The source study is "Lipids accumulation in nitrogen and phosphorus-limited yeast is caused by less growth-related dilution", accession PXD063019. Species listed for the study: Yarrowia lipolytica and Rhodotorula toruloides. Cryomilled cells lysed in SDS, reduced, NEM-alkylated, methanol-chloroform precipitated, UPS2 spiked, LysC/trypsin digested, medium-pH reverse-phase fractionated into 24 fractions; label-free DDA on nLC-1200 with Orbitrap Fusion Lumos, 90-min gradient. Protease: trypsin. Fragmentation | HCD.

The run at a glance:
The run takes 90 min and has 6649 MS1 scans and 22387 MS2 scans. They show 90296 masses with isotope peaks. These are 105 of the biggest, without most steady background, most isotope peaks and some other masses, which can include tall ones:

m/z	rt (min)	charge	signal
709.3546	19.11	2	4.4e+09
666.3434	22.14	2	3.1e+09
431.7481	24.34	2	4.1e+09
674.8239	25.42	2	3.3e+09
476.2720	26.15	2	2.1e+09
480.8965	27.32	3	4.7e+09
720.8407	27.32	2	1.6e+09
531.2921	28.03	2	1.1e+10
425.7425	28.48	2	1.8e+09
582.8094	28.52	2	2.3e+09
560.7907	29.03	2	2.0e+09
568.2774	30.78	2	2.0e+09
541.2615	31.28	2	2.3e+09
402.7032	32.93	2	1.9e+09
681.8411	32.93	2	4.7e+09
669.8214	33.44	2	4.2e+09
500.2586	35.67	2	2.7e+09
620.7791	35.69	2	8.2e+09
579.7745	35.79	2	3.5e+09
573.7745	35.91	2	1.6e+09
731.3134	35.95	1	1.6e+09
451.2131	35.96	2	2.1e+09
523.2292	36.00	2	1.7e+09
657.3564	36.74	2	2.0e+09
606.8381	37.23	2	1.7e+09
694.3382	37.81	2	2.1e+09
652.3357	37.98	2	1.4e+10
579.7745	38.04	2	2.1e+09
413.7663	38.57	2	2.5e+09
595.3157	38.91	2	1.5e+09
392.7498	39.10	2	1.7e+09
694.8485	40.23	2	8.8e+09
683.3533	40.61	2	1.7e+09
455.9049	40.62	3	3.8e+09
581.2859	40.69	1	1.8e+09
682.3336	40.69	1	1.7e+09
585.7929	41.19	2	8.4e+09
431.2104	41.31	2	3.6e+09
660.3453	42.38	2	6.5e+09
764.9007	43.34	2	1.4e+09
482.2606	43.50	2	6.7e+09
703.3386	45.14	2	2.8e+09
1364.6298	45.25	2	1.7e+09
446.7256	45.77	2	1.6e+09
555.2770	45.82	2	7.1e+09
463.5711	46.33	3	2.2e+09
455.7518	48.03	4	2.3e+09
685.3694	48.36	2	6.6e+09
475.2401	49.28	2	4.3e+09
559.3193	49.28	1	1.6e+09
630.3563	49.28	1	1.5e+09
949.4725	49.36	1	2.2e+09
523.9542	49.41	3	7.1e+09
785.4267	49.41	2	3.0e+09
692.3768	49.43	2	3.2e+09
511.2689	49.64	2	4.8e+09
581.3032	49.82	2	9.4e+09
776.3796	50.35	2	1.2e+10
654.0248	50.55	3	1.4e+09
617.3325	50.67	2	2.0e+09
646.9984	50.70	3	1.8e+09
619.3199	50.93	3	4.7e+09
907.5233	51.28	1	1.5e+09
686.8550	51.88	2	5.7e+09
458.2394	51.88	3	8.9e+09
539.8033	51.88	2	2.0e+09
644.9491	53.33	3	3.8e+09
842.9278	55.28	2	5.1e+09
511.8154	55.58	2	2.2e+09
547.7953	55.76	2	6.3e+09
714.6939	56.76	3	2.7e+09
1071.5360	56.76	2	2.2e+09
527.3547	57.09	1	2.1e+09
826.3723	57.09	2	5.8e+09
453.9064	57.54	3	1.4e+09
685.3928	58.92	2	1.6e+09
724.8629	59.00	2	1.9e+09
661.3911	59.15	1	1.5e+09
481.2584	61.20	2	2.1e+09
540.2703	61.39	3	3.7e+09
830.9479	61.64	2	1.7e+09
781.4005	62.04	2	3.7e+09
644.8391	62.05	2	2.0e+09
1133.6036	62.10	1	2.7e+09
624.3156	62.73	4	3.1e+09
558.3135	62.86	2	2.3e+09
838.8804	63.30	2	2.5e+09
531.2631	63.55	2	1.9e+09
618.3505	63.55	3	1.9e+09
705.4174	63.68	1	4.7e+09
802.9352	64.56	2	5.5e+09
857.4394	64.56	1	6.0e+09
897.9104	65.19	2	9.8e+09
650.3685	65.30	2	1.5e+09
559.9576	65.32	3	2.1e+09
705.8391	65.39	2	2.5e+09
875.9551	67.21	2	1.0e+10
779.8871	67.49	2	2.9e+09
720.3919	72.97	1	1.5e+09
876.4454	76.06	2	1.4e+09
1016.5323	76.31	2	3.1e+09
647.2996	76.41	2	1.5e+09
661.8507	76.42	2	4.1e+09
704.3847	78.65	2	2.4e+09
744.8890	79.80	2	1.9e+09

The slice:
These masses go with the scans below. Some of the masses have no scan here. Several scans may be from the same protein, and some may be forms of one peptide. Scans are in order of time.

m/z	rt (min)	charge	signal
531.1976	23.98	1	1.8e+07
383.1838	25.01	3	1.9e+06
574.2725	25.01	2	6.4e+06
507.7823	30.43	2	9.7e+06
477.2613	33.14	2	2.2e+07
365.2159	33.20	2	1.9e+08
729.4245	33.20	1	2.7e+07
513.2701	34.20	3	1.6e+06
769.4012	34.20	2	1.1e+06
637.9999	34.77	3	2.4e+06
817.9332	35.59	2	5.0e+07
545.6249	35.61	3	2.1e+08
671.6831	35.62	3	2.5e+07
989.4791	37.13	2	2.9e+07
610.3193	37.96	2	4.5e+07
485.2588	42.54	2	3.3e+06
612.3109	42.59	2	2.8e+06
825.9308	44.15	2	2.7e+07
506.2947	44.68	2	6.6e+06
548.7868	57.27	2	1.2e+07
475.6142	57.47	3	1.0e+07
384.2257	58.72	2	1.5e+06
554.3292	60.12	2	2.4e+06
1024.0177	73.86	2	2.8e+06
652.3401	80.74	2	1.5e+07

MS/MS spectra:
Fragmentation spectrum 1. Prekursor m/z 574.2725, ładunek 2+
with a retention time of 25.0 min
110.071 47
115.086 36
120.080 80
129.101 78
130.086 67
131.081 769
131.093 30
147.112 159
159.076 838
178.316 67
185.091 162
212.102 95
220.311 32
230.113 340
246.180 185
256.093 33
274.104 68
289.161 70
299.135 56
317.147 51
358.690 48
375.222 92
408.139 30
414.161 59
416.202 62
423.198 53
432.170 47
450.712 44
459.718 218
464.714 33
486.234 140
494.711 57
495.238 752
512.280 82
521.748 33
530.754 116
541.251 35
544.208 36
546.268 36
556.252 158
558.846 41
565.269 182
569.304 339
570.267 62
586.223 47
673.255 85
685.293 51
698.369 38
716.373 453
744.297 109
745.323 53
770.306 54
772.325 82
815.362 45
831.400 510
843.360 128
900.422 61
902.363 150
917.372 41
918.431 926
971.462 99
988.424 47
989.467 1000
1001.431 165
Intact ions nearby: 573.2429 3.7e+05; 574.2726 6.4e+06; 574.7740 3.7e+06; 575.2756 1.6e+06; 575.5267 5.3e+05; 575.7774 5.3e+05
Sequence: SAASDFGHEVK, 0.99
Source protein: Uncharacterized protein (AAT19DRAFT_15678, A0A2T0A7V7)
Peaks accounted for:
ion	m/z
imm H	110.07
imm F	120.08
y1-18	129.10
y1-17	130.09
a2	131.08
y1	147.11
b2	159.08
b3-18	212.10
b3	230.11
y2	246.18
internal ASD-18	256.09
internal ASD	274.10
b4-18	299.14
b4	317.15
y6(2+)	358.69
y3	375.22
b5-18	414.16
y7(2+)	416.20
internal GHEV	423.20
b5	432.17
y8-18(2+)	450.71
y8(2+)	459.72
y9-18(2+)	486.23
y9(2+)	495.24
y4	512.28
y10-18(2+)	521.75
y10(2+)	530.75
prec-18(2+)	565.27
y5	569.30
y6-18	698.37
y6	716.37
y7	831.40
y8-18	900.42
b9	902.36
y8	918.43
y9-18	971.46
y9	989.47
b10	1001.43

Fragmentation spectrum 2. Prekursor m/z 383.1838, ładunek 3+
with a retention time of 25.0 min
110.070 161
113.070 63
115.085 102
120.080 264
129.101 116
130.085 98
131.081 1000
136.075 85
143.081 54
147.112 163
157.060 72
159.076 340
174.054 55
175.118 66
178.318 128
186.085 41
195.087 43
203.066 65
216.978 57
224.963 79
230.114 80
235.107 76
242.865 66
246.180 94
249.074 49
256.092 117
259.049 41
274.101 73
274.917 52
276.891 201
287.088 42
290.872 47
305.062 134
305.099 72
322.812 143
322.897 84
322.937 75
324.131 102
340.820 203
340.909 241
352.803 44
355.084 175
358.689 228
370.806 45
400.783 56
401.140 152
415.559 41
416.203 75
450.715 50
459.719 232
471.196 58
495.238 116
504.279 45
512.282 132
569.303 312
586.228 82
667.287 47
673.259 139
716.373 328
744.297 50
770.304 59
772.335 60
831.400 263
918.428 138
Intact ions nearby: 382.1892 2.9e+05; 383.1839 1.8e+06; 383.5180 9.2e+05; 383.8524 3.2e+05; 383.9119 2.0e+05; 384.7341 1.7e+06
The same neutral mass as scan 1, in a different charge state and at about the same time. The peaks in common include scan 1's y5, y6, y6(2+), y7, y7(2+), y8, y8(2+) and y9(2+).
Sequence: SAASDFGHEVK, 0.99
Source protein: Uncharacterized protein (AAT19DRAFT_15678, A0A2T0A7V7)
Peaks accounted for:
ion	m/z
imm H	110.07
internal AA-28	115.09
imm F	120.08
y1-18	129.10
y1-17	130.09
a2	131.08
internal AA	143.08
y1	147.11
b2	159.08
internal GH	195.09
internal SD	203.07
b3	230.11
y2	246.18
internal ASD-18	256.09
internal ASD	274.10
internal GHE	324.13
y6(2+)	358.69
y7(2+)	416.20
y8-18(2+)	450.72
y8(2+)	459.72
internal FGHE	471.20
y9(2+)	495.24
y4	512.28
y5	569.30
y6	716.37
y7	831.40
y8	918.43

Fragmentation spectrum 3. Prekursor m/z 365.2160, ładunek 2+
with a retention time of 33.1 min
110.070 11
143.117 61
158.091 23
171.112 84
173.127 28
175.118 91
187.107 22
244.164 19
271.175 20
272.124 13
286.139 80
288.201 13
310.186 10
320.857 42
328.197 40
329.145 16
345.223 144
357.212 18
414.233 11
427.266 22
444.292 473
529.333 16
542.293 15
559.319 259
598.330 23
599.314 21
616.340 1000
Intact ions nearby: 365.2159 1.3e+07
Sequence: IGDVGLR, 0.99
Source protein: BY PROTMAP: gi|472581179|gb|EMS18928.1| signal sequence receptor alpha chain [Rhodosporidium toruloides NP11] gi|647402825|emb|CDR49026.1| RHTO0S22e01552g1_1 [Rhodosporidium toruloides] (FGENESH: predicted gene_15.151, A0A0K3CMZ9)
Peaks accounted for:
ion	m/z
a2	143.12
y1-17	158.09
b2	171.11
y1	175.12
y2-17	271.18
internal GDV	272.12
b3	286.14
y2	288.20
y3-17	328.20
internal GDVG	329.15
y3	345.22
y4-17	427.27
y4	444.29
y5-17	542.29
y5	559.32
y6-18	598.33
y6-17	599.31
y6	616.34

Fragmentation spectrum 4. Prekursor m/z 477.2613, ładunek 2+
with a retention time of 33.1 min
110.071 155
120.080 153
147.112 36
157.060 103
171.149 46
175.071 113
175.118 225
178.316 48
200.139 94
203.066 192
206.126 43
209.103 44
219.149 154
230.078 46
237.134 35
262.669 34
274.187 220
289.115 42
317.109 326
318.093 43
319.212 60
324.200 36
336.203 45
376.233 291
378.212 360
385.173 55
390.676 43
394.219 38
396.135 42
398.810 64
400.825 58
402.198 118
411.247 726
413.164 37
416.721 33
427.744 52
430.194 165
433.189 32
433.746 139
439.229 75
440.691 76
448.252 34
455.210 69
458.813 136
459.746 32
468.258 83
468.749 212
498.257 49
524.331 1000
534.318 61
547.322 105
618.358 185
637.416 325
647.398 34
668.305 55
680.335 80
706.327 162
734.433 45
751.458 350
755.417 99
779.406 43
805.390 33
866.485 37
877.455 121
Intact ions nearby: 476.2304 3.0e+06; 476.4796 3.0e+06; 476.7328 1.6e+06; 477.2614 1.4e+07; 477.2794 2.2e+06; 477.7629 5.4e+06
Sequence: SDNLLHVR, 0.99
Source protein: BY PROTMAP: gi|472581179|gb|EMS18928.1| signal sequence receptor alpha chain [Rhodosporidium toruloides NP11] gi|647402825|emb|CDR49026.1| RHTO0S22e01552g1_1 [Rhodosporidium toruloides] (FGENESH: predicted gene_15.151, A0A0K3CMZ9)
Peaks accounted for:
ion	m/z
imm H	110.07
a2	175.07
y1	175.12
b2	203.07
internal DN	230.08
internal HV	237.13
y4(2+)	262.67
y2	274.19
a3	289.12
b3	317.11
y5(2+)	319.21
y6(2+)	376.23
y3-17	394.22
a4	402.20
y3	411.25
b4-17	413.16
b4	430.19
y7(2+)	433.75
prec-18(2+)	468.26
prec-17(2+)	468.75
y4	524.33
y5	637.42
b6	680.34
y6-17	734.43
y6	751.46
b7	779.41
y7	866.49

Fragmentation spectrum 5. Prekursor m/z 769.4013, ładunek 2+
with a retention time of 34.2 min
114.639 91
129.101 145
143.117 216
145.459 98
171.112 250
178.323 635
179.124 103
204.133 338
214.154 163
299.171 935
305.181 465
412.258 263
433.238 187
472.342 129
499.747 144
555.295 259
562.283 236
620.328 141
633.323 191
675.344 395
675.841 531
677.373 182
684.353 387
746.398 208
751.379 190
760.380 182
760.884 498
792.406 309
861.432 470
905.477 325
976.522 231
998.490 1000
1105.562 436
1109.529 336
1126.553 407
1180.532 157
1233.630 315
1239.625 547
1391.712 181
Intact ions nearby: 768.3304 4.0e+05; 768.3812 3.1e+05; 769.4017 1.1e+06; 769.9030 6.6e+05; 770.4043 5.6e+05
Sequence: AVQLQHDLAEQTGK, 0.99
Source protein: BY PROTMAP: gi|342320215|gb|EGU12157.1| Proteophosphoglycan 5 [Rhodotorula glutinis ATCC 204091] (FGENESH: predicted gene_11.172, A0A0K3CMY0)
Peaks accounted for:
ion	m/z
y1-18	129.10
a2	143.12
b2	171.11
y2	204.13
b3	299.17
y3	305.18
b4	412.26
y4	433.24
y9(2+)	499.75
y5	562.28
y11(2+)	620.33
y6	633.32
y12-18(2+)	675.34
y12-17(2+)	675.84
b6	677.37
y12(2+)	684.35
y7	746.40
prec-17(2+)	760.88
b7	792.41
y8	861.43
b8	905.48
b9	976.52
y9	998.49
b10	1105.56
y10-17	1109.53
y10	1126.55
b11	1233.63
y11	1239.63
b13	1391.71

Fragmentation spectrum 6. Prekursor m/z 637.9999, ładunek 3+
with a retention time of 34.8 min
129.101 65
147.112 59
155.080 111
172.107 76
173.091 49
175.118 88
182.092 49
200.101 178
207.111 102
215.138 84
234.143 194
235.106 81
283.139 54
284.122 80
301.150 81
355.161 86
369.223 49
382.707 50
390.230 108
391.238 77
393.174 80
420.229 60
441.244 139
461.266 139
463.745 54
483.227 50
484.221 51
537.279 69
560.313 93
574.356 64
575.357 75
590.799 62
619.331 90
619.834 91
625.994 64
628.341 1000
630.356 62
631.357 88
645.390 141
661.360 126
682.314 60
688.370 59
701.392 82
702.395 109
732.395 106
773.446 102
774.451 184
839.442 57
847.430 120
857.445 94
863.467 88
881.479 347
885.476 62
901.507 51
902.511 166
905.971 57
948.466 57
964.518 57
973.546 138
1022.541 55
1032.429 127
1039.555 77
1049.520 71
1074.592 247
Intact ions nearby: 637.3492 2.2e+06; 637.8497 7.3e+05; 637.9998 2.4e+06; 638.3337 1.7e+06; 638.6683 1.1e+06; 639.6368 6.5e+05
Sequence: TPSGRPAPVTTDATTNLGR, 0.99
Source protein: Uncharacterized protein (AAT19DRAFT_15678, A0A2T0A7V7)
Peaks accounted for:
ion	m/z
y1	175.12
b8(2+)	382.71
y5	560.31
b12(2+)	590.80
y6	661.36
y7	732.40
y8	847.43
y17(2+)	857.45
b9	863.47
y18(2+)	905.97
y9	948.47
b10	964.52
y10	1049.52

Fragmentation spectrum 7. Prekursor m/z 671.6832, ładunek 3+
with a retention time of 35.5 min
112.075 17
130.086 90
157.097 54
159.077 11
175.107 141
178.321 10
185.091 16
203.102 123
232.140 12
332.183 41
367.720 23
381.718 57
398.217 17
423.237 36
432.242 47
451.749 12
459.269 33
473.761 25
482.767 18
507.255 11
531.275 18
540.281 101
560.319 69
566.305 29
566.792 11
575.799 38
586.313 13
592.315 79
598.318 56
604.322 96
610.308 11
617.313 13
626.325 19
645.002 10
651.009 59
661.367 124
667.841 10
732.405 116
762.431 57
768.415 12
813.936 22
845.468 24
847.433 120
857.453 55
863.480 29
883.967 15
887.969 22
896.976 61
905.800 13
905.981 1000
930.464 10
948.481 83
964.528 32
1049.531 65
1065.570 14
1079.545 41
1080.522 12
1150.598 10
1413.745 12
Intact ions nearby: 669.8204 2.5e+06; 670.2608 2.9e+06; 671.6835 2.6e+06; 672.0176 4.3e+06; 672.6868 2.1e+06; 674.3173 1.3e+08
Compared with scan 6, this peptide measures about 101.05 Da heavier. Shared peaks include scan 6's y5, y6, y7, y8, y9, y10, y17(2+) and y18(2+). Moved by the same mass: scan 6's b9 to 964.53 (b10 here), b10 to 1065.57 (b11 here).
Sequence: TTPSGRPAPVTTDATTNLGR, 0.99
Source protein: Uncharacterized protein (AAT19DRAFT_15678, A0A2T0A7V7)
Peaks accounted for:
ion	m/z
a2	175.11
b2-18	185.09
b2	203.10
y2	232.14
internal PSGR	398.22
y4	459.27
b10-18(2+)	473.76
b10(2+)	482.77
y5	560.32
internal PSGRPA	566.31
y18(3+)	604.32
y6	661.37
b14-18(2+)	667.84
y7	732.41
y16(2+)	813.94
y8	847.43
y17(2+)	857.45
y18-18(2+)	896.98
y18(2+)	905.98
y9-18	930.46
y9	948.48
b10	964.53
y10	1049.53
b11	1065.57
y14	1413.75

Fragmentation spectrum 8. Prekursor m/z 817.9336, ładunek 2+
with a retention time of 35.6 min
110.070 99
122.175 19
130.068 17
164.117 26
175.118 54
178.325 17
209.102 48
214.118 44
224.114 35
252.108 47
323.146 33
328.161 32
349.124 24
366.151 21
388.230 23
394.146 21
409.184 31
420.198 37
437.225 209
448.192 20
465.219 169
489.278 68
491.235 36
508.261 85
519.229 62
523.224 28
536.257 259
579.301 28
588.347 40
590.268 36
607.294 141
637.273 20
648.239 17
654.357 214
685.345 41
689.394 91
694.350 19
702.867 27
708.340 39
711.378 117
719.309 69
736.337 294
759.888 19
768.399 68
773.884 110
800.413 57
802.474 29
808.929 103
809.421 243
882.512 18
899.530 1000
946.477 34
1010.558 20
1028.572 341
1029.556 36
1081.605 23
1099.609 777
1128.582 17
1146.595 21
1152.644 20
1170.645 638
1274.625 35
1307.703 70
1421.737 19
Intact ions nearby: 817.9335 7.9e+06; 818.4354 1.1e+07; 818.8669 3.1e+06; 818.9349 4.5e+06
Sequence: VNNHAAEPITVTNVR, 0.99
Source protein: BY PROTMAP: gi|472581179|gb|EMS18928.1| signal sequence receptor alpha chain [Rhodosporidium toruloides NP11] gi|647402825|emb|CDR49026.1| RHTO0S22e01552g1_1 [Rhodosporidium toruloides] (FGENESH: predicted gene_15.151, A0A0K3CMZ9)
Peaks accounted for:
ion	m/z
imm H	110.07
y1	175.12
internal HA	209.10
b2	214.12
internal NH-28	224.11
internal NH	252.11
internal NHA	323.15
b3	328.16
internal NNH	366.15
y3	388.23
internal HAAE	409.18
a4	437.23
b4-17	448.19
b4	465.22
y4	489.28
a5	508.26
b5-17	519.23
b5	536.26
a6	579.30
y5	588.35
b6-17	590.27
b6	607.29
y12(2+)	654.36
y6	689.39
y13-17(2+)	702.87
a7	708.34
y13(2+)	711.38
b7-17	719.31
b7	736.34
y14-17(2+)	759.89
y14(2+)	768.40
y7	802.47
prec-18(2+)	808.93
prec-17(2+)	809.42
y8	899.53
b9	946.48
y9-18	1010.56
y9	1028.57
y10-18	1081.61
y10	1099.61
b11-18	1128.58
b11	1146.60
y11-18	1152.64
y11	1170.65
y12	1307.70
y13	1421.74

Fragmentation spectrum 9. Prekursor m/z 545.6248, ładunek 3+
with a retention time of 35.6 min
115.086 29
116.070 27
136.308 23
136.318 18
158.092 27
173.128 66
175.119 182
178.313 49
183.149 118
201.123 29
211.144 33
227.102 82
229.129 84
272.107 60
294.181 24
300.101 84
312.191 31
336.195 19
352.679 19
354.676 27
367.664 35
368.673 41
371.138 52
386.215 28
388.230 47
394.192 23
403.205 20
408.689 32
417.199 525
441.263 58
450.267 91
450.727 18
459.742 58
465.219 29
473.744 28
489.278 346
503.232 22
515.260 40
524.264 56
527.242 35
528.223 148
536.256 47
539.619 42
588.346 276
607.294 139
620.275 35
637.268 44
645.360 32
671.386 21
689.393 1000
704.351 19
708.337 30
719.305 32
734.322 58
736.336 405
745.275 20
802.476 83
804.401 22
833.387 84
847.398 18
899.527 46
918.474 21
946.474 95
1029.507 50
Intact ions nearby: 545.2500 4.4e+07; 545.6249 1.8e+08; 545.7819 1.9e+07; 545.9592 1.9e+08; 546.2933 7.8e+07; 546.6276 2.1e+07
The same neutral mass as scan 8, at another charge and at about the same time. The peaks in common include scan 8's b9, y1, y3, y4, y5, y6, y7 and y8.
Sequence: VNNHAAEPITVTNVR, 0.99
Source protein: BY PROTMAP: gi|472581179|gb|EMS18928.1| signal sequence receptor alpha chain [Rhodosporidium toruloides NP11] gi|647402825|emb|CDR49026.1| RHTO0S22e01552g1_1 [Rhodosporidium toruloides] (FGENESH: predicted gene_15.151, A0A0K3CMZ9)
Peaks accounted for:
ion	m/z
y1-17	158.09
internal TV-28	173.13
y1	175.12
internal PI-28	183.15
internal TV	201.12
internal PI	211.14
internal EP	227.10
internal PIT-18	294.18
internal PIT	312.19
y6-18(2+)	336.20
b7(2+)	368.67
y3	388.23
b8-17(2+)	408.69
b8(2+)	417.20
y8-18(2+)	441.26
y8(2+)	450.27
b4	465.22
b9(2+)	473.74
y4	489.28
b10-18(2+)	515.26
b10(2+)	524.26
b5	536.26
prec-18(3+)	539.62
y5	588.35
b6	607.29
y6-18	671.39
y6	689.39
a7	708.34
b7-17	719.31
b7	736.34
y7	802.48
b8	833.39
y8	899.53
a9	918.47
b9	946.47
b10-18	1029.51

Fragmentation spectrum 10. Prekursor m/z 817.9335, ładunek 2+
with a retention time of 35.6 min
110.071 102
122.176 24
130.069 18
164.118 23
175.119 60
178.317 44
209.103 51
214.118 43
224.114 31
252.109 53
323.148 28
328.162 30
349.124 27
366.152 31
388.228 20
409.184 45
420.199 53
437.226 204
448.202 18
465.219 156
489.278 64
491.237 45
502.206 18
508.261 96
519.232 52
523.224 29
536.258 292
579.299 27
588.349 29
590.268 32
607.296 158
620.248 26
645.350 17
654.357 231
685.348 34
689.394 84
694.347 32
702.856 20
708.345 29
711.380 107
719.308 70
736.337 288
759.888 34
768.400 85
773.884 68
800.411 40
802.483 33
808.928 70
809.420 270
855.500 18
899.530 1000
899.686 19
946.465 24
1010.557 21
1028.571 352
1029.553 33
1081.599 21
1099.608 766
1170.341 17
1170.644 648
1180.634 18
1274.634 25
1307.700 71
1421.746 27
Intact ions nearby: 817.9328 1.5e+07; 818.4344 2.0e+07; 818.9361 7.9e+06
Same neutral mass as scan 9, at another charge and at about the same time. Shared peaks include that scan's b9, y1, y3, y4, y5, y6, y7 and y8.
Sequence: VNNHAAEPITVTNVR, 0.99
Source protein: BY PROTMAP: gi|472581179|gb|EMS18928.1| signal sequence receptor alpha chain [Rhodosporidium toruloides NP11] gi|647402825|emb|CDR49026.1| RHTO0S22e01552g1_1 [Rhodosporidium toruloides] (FGENESH: predicted gene_15.151, A0A0K3CMZ9)
Peaks accounted for:
ion	m/z
imm H	110.07
y1	175.12
internal HA	209.10
b2	214.12
internal NH-28	224.11
internal NH	252.11
internal NHA	323.15
b3	328.16
internal NNH	366.15
y3	388.23
internal HAAE	409.18
a4	437.23
b4	465.22
y4	489.28
a5	508.26
b5-17	519.23
b5	536.26
a6	579.30
y5	588.35
b6-17	590.27
b6	607.30
y12-18(2+)	645.35
y12(2+)	654.36
y6	689.39
y13-17(2+)	702.86
a7	708.35
y13(2+)	711.38
b7-17	719.31
b7	736.34
y14-17(2+)	759.89
y14(2+)	768.40
y7	802.48
prec-18(2+)	808.93
prec-17(2+)	809.42
y8	899.53
b9	946.47
y9-18	1010.56
y9	1028.57
y10-18	1081.60
y10	1099.61
y11	1170.64
y12	1307.70
y13	1421.75

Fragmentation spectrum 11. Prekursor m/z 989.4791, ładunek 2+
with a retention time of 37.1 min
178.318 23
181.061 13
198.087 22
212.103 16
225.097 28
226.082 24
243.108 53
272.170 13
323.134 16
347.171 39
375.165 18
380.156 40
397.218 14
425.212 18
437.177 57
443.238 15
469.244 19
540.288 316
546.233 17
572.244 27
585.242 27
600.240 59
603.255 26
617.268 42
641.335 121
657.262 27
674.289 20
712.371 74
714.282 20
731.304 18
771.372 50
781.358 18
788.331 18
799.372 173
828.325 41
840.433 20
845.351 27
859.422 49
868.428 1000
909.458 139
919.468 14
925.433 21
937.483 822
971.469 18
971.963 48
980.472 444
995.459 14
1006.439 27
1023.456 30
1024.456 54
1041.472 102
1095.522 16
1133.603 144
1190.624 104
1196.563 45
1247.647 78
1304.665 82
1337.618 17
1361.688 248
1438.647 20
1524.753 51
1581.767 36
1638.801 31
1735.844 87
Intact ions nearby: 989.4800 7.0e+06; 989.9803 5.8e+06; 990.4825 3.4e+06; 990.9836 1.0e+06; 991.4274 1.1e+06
Sequence: QNPGGYGGGGPVPQATPGGGPR, 0.99
Source protein: Uncharacterized protein (AAT19DRAFT_15678, A0A2T0A7V7)
Peaks accounted for:
ion	m/z
internal NP	212.10
b2-18	225.10
b2-17	226.08
b2	243.11
y2	272.17
b3-17	323.13
internal PGGY	375.17
b4-17	380.16
b5-17	437.18
y5	443.24
y6	540.29
b6-17	600.24
b6	617.27
y7	641.34
b7-17	657.26
b7	674.29
y8	712.37
b8-17	714.28
b8	731.30
b9	788.33
b10-17	828.33
y9	840.43
b10	845.35
y20-18(2+)	859.42
y20(2+)	868.43
y10-18	919.47
y10	937.48
prec-18(2+)	980.47
b12-18	1023.46
b12	1041.47
y12	1133.60
y13	1190.62
y14	1247.65
y15	1304.67
b15	1337.62
y16	1361.69
y17	1524.75
y18	1581.77
y19	1638.80
y20	1735.84

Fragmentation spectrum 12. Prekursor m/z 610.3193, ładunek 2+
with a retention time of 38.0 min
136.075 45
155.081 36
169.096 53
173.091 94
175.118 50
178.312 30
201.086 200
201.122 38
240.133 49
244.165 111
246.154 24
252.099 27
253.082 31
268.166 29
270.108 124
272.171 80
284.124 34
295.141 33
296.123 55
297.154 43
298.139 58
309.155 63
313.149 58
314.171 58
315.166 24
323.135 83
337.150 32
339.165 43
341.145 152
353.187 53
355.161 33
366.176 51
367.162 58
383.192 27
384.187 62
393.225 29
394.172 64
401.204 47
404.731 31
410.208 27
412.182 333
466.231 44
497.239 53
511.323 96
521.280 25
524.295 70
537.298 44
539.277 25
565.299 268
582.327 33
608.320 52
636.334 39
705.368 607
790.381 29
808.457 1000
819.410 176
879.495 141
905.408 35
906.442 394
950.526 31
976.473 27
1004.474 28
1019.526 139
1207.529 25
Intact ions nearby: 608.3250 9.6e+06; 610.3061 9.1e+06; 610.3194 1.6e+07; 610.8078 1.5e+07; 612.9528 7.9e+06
Sequence: DGPAAPAEPAVPK, 0.99
Source protein: Mediator of RNA polymerase II transcription subunit 4 (MED4, A0A2T0A945)
Peaks accounted for:
ion	m/z
internal PAA	240.13
y2	244.17
b3-18	252.10
internal PAV	268.17
b3	270.11
internal GPAA	297.15
internal PAE	298.14
a4	313.15
b4-18	323.14
b4	341.15
a5	384.19
b5-18	394.17
y8(2+)	404.73
b5	412.18
internal PAEPA	466.23
y5	511.32
y11(2+)	524.30
internal PAEPAV	565.30
y8	808.46
y9	879.50
y10	950.53
b11	976.47
Probably mixed in: AEISNPSQFAR [z=2] - y1 175.12, b2 201.09, y2 246.15, b3 314.17, y3 393.23, b4 401.20, y4 521.28, y6 705.37, y7 819.41, y8 906.44, y9 1019.53

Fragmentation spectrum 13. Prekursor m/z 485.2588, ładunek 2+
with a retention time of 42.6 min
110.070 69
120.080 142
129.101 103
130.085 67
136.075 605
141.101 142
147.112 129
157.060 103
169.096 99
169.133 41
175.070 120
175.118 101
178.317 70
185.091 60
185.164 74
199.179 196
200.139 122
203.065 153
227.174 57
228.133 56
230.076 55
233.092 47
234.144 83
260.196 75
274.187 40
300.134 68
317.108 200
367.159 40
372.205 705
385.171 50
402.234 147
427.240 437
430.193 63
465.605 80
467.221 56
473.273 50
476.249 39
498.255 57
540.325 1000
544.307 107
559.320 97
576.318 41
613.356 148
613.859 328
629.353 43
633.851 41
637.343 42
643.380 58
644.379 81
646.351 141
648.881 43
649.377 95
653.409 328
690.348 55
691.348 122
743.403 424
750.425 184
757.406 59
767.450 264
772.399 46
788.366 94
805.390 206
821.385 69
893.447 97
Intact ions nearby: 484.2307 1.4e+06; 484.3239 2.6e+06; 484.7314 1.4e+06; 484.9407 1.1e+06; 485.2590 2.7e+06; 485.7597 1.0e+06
Compared with scan 4, the neutral mass is about 16.00 Da heavier. Recurring here: scan 4's b2, b3, b4, y1 and y2. Shifted by that mass: scan 4's y3 to 427.24, y4 to 540.33, y5 to 653.41, y6 to 767.45.
Sequence: SDNLLH[Oxidation]VR, 0.90
Source protein: BY PROTMAP: gi|472581179|gb|EMS18928.1| signal sequence receptor alpha chain [Rhodosporidium toruloides NP11] gi|647402825|emb|CDR49026.1| RHTO0S22e01552g1_1 [Rhodosporidium toruloides] (FGENESH: predicted gene_15.151, A0A0K3CMZ9)
Peaks accounted for:
ion	m/z
imm H	110.07
a2	175.07
y1	175.12
b2	203.07
y2	274.19
b3	317.11
y3	427.24
b4	430.19
prec-18(2+)	476.25
y4	540.33
y5	653.41
y6-17	750.43
y6	767.45

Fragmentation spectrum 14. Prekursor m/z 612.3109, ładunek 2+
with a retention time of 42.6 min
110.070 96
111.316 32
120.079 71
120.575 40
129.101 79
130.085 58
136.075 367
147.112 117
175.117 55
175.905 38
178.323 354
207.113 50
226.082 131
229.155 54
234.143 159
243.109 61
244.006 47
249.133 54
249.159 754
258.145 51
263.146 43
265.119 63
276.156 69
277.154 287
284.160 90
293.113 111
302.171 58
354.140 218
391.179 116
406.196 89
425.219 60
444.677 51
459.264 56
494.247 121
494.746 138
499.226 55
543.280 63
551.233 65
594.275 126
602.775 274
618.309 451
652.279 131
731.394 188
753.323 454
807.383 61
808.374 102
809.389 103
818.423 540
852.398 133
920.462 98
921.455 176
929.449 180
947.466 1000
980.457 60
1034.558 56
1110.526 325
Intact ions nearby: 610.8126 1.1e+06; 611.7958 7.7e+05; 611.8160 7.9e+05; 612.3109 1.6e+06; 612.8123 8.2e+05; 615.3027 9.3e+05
Sequence: IYESLGAVDEK, 0.99
Source protein: Mediator of RNA polymerase II transcription subunit 4 (MED4, A0A2T0A945)
Peaks accounted for:
ion	m/z
y1-18	129.10
y1-17	130.09
imm Y	136.08
y1	147.11
a2	249.16
y2-18	258.15
internal YE-28	265.12
y2	276.16
b2	277.15
internal YE	293.11
y3	391.18
b3	406.20
y5-18	543.28
y6	618.31
y7	731.39
y8	818.42
y9-18	929.45
y9	947.47
y10	1110.53

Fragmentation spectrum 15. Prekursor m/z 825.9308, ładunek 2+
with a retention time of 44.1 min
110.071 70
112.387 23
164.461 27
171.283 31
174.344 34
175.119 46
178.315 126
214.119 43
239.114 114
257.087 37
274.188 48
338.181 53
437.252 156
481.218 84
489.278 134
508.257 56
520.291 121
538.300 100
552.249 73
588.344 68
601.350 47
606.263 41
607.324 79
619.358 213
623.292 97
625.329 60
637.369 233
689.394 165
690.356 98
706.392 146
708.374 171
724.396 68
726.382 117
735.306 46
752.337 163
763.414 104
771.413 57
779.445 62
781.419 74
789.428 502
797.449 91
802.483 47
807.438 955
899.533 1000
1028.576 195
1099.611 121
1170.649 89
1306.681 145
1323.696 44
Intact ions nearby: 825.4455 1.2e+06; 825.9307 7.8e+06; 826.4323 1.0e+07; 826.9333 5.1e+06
Sequence: VNNHSAEPITVTNVR, 0.50; or VNNHASEPITVTNVR, 0.25
Peaks accounted for, taking the likeliest candidate:
ion	m/z
imm H	110.07
y1	175.12
b2	214.12
y2	274.19
y4	489.28
b5	552.25
y5	588.34
b6-17	606.26
b6	623.29
y6	689.39
b7-17	735.31
b7	752.34
y7	802.48
y8	899.53
y9	1028.58
y10	1099.61
y12-17	1306.68
y12	1323.70

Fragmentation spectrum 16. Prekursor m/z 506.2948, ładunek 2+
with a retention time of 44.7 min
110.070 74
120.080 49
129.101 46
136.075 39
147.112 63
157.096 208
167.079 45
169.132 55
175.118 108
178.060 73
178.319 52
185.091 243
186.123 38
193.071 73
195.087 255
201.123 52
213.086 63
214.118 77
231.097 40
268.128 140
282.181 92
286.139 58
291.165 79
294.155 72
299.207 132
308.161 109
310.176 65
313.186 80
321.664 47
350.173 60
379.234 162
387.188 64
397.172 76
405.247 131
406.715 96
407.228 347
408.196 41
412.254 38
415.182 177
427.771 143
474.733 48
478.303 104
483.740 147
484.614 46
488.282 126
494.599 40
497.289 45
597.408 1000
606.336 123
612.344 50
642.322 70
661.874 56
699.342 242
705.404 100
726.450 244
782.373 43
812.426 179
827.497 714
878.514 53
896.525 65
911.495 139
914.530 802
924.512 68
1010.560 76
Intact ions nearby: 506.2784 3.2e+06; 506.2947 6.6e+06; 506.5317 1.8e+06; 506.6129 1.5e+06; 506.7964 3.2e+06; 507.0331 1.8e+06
Sequence: PSTEPLLVR, 0.99
Source protein: Palmitoyltransferase (AAT19DRAFT_11251, A0A2S9ZXM3)
Peaks accounted for:
ion	m/z
a2	157.10
b2-18	167.08
y1	175.12
b2	185.09
internal TE-18	213.09
internal TE	231.10
b3-18	268.13
b3	286.14
y5(2+)	299.21
a4	387.19
b4-18	397.17
y7-18(2+)	405.25
b4	415.18
prec-18(2+)	497.29
y5	597.41
y6	726.45
y7	827.50
y8-18	896.53
y8	914.53

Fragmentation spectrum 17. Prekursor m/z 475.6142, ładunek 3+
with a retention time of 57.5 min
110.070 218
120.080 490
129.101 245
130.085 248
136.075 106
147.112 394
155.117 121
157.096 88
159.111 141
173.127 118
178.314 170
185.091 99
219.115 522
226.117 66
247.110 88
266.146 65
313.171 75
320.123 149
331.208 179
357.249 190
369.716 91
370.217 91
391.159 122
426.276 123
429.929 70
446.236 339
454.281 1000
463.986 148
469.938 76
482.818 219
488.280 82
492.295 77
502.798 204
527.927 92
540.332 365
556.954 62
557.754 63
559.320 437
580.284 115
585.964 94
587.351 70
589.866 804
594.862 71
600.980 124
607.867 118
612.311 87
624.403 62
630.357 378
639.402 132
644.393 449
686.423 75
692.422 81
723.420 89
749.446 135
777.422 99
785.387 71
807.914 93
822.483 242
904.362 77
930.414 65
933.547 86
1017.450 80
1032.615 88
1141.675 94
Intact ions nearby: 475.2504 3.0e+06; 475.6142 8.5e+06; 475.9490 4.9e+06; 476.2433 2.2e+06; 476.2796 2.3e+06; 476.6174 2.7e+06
Sequence: M[Oxidation]VVDLARPGIPLK, 0.99
Source protein: Very-long-chain 3-oxoacyl-CoA reductase (AAT19DRAFT_16695, A0A2T0A433)
Peaks accounted for:
ion	m/z
y1-18	129.10
y1-17	130.09
y1	147.11
a2	219.12
b2	247.11
y3	357.25
y8(2+)	426.28
prec-64(3+)	454.28
prec-17(3+)	469.94
y9(2+)	482.82
y10(2+)	540.33
y11(2+)	589.87
y6	624.40
y12(2+)	639.40

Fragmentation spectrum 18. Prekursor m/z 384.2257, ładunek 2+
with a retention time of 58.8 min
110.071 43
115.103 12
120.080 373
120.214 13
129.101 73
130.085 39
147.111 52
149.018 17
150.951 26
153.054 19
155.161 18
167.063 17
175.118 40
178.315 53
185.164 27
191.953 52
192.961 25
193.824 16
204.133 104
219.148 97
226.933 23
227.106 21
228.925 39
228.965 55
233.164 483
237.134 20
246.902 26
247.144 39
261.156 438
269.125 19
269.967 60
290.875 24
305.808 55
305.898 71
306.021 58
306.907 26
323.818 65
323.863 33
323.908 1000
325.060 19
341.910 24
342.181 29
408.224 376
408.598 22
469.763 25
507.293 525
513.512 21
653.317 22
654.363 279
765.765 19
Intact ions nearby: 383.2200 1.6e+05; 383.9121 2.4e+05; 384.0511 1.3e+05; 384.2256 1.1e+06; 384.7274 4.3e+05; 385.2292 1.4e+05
Sequence: LFVFGGK, 0.99
Source protein: Mei4-dependent protein 6 (AAT19DRAFT_12021, A0A2T0AF33)
Peaks accounted for:
ion	m/z
imm F	120.08
y1-18	129.10
y1-17	130.09
y1	147.11
y2	204.13
internal FV-28	219.15
a2	233.16
internal FV	247.14
b2	261.16
y4	408.22
b4	507.29
y6	654.36

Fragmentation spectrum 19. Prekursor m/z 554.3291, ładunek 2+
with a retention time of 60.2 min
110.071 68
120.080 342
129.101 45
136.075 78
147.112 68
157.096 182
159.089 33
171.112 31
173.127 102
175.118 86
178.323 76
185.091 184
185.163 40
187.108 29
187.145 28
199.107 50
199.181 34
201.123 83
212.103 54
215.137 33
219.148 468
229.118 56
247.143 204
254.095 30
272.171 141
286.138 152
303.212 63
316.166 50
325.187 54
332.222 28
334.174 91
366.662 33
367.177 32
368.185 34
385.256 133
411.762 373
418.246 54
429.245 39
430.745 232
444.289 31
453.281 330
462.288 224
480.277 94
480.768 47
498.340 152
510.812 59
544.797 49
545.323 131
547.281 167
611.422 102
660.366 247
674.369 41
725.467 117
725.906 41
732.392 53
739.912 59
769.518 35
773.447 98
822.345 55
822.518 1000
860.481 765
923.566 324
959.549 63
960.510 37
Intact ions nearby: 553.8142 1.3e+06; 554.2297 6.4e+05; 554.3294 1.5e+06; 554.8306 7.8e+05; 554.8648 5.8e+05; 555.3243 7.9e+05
Sequence: SPTPNLLLPR, 0.99
Source protein: Palmitoyltransferase (AAT19DRAFT_11251, A0A2S9ZXM3)
Peaks accounted for:
ion	m/z
a2	157.10
internal PT-28	171.11
y1	175.12
b2	185.09
internal PT	199.11
internal PN	212.10
y2	272.17
b3	286.14
internal PNL	325.19
y3	385.26
y7(2+)	411.76
y8-18(2+)	453.28
y8(2+)	462.29
y4	498.34
y9(2+)	510.81
prec-18(2+)	545.32
y5	611.42
y6	725.47
y7	822.52
y8	923.57

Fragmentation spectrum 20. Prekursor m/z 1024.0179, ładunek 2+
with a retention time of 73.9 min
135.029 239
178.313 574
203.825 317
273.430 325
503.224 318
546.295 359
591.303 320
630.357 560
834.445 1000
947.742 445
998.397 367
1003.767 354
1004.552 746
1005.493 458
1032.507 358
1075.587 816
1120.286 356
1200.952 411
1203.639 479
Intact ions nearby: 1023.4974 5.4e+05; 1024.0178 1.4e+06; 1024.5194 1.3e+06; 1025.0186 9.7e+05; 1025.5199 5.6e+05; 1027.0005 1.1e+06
Sequence: ALVEENGMQAGIGFPTGLSR, 0.90
Source protein: Methionine aminopeptidase 2 (FGENESH: predicted gene_1.464, A0A0K3C6Y3)
Peaks accounted for:
ion	m/z
y6	630.36
y8	834.45
y10	1004.55
y11	1075.59
y12	1203.64

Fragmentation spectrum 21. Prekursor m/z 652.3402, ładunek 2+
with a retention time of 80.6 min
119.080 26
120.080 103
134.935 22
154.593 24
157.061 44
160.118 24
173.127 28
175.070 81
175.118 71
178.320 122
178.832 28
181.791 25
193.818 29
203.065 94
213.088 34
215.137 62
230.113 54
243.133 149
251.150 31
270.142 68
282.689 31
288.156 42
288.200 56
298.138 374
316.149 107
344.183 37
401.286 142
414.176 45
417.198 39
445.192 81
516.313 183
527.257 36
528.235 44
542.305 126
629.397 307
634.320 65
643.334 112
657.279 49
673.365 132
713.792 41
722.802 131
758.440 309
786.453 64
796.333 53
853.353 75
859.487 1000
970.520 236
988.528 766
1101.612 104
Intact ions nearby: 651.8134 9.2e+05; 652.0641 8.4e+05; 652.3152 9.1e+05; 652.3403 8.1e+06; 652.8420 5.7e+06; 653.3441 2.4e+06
Sequence: DSLETELDLLR, 0.99
Source protein: BY PROTMAP: gi|342320215|gb|EGU12157.1| Proteophosphoglycan 5 [Rhodotorula glutinis ATCC 204091] (FGENESH: predicted gene_11.172, A0A0K3CMY0)
Peaks accounted for:
ion	m/z
a2	175.07
y1	175.12
b2	203.07
internal LE-28	215.14
internal LE	243.13
a3	288.16
y2	288.20
b3-18	298.14
b3	316.15
internal LET	344.18
y3	401.29
a4	417.20
b4	445.19
y4	516.31
y9-18(2+)	542.31
y5	629.40
prec-18(2+)	643.33
y6	758.44
y7	859.49
y8-18	970.52
y8	988.53
y9	1101.61

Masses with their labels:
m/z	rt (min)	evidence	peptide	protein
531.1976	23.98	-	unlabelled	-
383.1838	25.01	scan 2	SAASDFGHEVK	Uncharacterized protein (A0A2T0A7V7)
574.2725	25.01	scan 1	SAASDFGHEVK	Uncharacterized protein (A0A2T0A7V7)
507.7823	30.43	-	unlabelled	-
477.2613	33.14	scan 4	SDNLLHVR	BY PROTMAP: gi|472581179|gb|EMS18928.1| signal sequence receptor alpha chain [Rhodosporidium toruloides NP11] gi|647402825|emb|CDR49026.1| RHTO0S22e01552g1_1 [Rhodosporidium toruloides] (A0A0K3CMZ9)
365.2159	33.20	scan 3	IGDVGLR	BY PROTMAP: gi|472581179|gb|EMS18928.1| signal sequence receptor alpha chain [Rhodosporidium toruloides NP11] gi|647402825|emb|CDR49026.1| RHTO0S22e01552g1_1 [Rhodosporidium toruloides] (A0A0K3CMZ9)
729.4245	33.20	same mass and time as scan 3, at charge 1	IGDVGLR	BY PROTMAP: gi|472581179|gb|EMS18928.1| signal sequence receptor alpha chain [Rhodosporidium toruloides NP11] gi|647402825|emb|CDR49026.1| RHTO0S22e01552g1_1 [Rhodosporidium toruloides] (A0A0K3CMZ9)
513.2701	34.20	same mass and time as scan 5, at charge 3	AVQLQHDLAEQTGK	BY PROTMAP: gi|342320215|gb|EGU12157.1| Proteophosphoglycan 5 [Rhodotorula glutinis ATCC 204091] (A0A0K3CMY0)
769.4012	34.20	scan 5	AVQLQHDLAEQTGK	BY PROTMAP: gi|342320215|gb|EGU12157.1| Proteophosphoglycan 5 [Rhodotorula glutinis ATCC 204091] (A0A0K3CMY0)
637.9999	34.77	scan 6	TPSGRPAPVTTDATTNLGR	Uncharacterized protein (A0A2T0A7V7)
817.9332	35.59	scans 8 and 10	VNNHAAEPITVTNVR	BY PROTMAP: gi|472581179|gb|EMS18928.1| signal sequence receptor alpha chain [Rhodosporidium toruloides NP11] gi|647402825|emb|CDR49026.1| RHTO0S22e01552g1_1 [Rhodosporidium toruloides] (A0A0K3CMZ9)
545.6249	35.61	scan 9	VNNHAAEPITVTNVR	BY PROTMAP: gi|472581179|gb|EMS18928.1| signal sequence receptor alpha chain [Rhodosporidium toruloides NP11] gi|647402825|emb|CDR49026.1| RHTO0S22e01552g1_1 [Rhodosporidium toruloides] (A0A0K3CMZ9)
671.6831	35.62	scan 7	TTPSGRPAPVTTDATTNLGR	Uncharacterized protein (A0A2T0A7V7)
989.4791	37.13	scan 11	QNPGGYGGGGPVPQATPGGGPR	Uncharacterized protein (A0A2T0A7V7)
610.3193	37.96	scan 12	DGPAAPAEPAVPK	MED4
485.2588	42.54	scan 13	SDNLLH[Oxidation]VR	BY PROTMAP: gi|472581179|gb|EMS18928.1| signal sequence receptor alpha chain [Rhodosporidium toruloides NP11] gi|647402825|emb|CDR49026.1| RHTO0S22e01552g1_1 [Rhodosporidium toruloides] (A0A0K3CMZ9)
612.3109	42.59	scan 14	IYESLGAVDEK	MED4
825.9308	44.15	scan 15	VNNHSAEPITVTNVR (uncertain)	-
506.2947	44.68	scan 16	PSTEPLLVR	Palmitoyltransferase (A0A2S9ZXM3)
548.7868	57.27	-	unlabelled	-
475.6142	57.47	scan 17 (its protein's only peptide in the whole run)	M[Oxidation]VVDLARPGIPLK	Very-long-chain 3-oxoacyl-CoA reductase (A0A2T0A433) (rests on one peptide)
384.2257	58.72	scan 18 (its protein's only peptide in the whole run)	LFVFGGK	Mei4-dependent protein 6 (A0A2T0AF33) (rests on one peptide)
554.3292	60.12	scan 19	SPTPNLLLPR	Palmitoyltransferase (A0A2S9ZXM3)
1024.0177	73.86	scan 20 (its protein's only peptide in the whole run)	ALVEENGMQAGIGFPTGLSR	Methionine aminopeptidase 2 (A0A0K3C6Y3) (rests on one peptide)
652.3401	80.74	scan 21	DSLETELDLLR	BY PROTMAP: gi|342320215|gb|EGU12157.1| Proteophosphoglycan 5 [Rhodotorula glutinis ATCC 204091] (A0A0K3CMY0)

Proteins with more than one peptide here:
- Scans 1, 2, 6, 7 and 11: 4 peptides of Uncharacterized protein (AAT19DRAFT_15678, A0A2T0A7V7). These scans cover residues 17-58 and 309-319 of its 449 residues.
- Scans 3, 4, 8, 9, 10 and 13: 3 peptides of BY PROTMAP: gi|472581179|gb|EMS18928.1| signal sequence receptor alpha chain [Rhodosporidium toruloides NP11] gi|647402825|emb|CDR49026.1| RHTO0S22e01552g1_1 [Rhodosporidium toruloides] (FGENESH: predicted gene_15.151, A0A0K3CMZ9). These scans cover residues 46-68 and 112-118 of its 253 residues.
- Scans 5 and 21: 2 peptides of BY PROTMAP: gi|342320215|gb|EGU12157.1| Proteophosphoglycan 5 [Rhodotorula glutinis ATCC 204091] (FGENESH: predicted gene_11.172, A0A0K3CMY0). These scans cover residues 400-413 and 715-725 of its 1021 residues.
- Scans 12 and 14: 2 peptides of Mediator of RNA polymerase II transcription subunit 4 (MED4, A0A2T0A945). These scans cover residues 78-88 and 240-252 of its 302 residues.
- Scans 16 and 19: 2 peptides of Palmitoyltransferase (AAT19DRAFT_11251, A0A2S9ZXM3). These scans cover residues 152-161 and 271-279 of its 609 residues.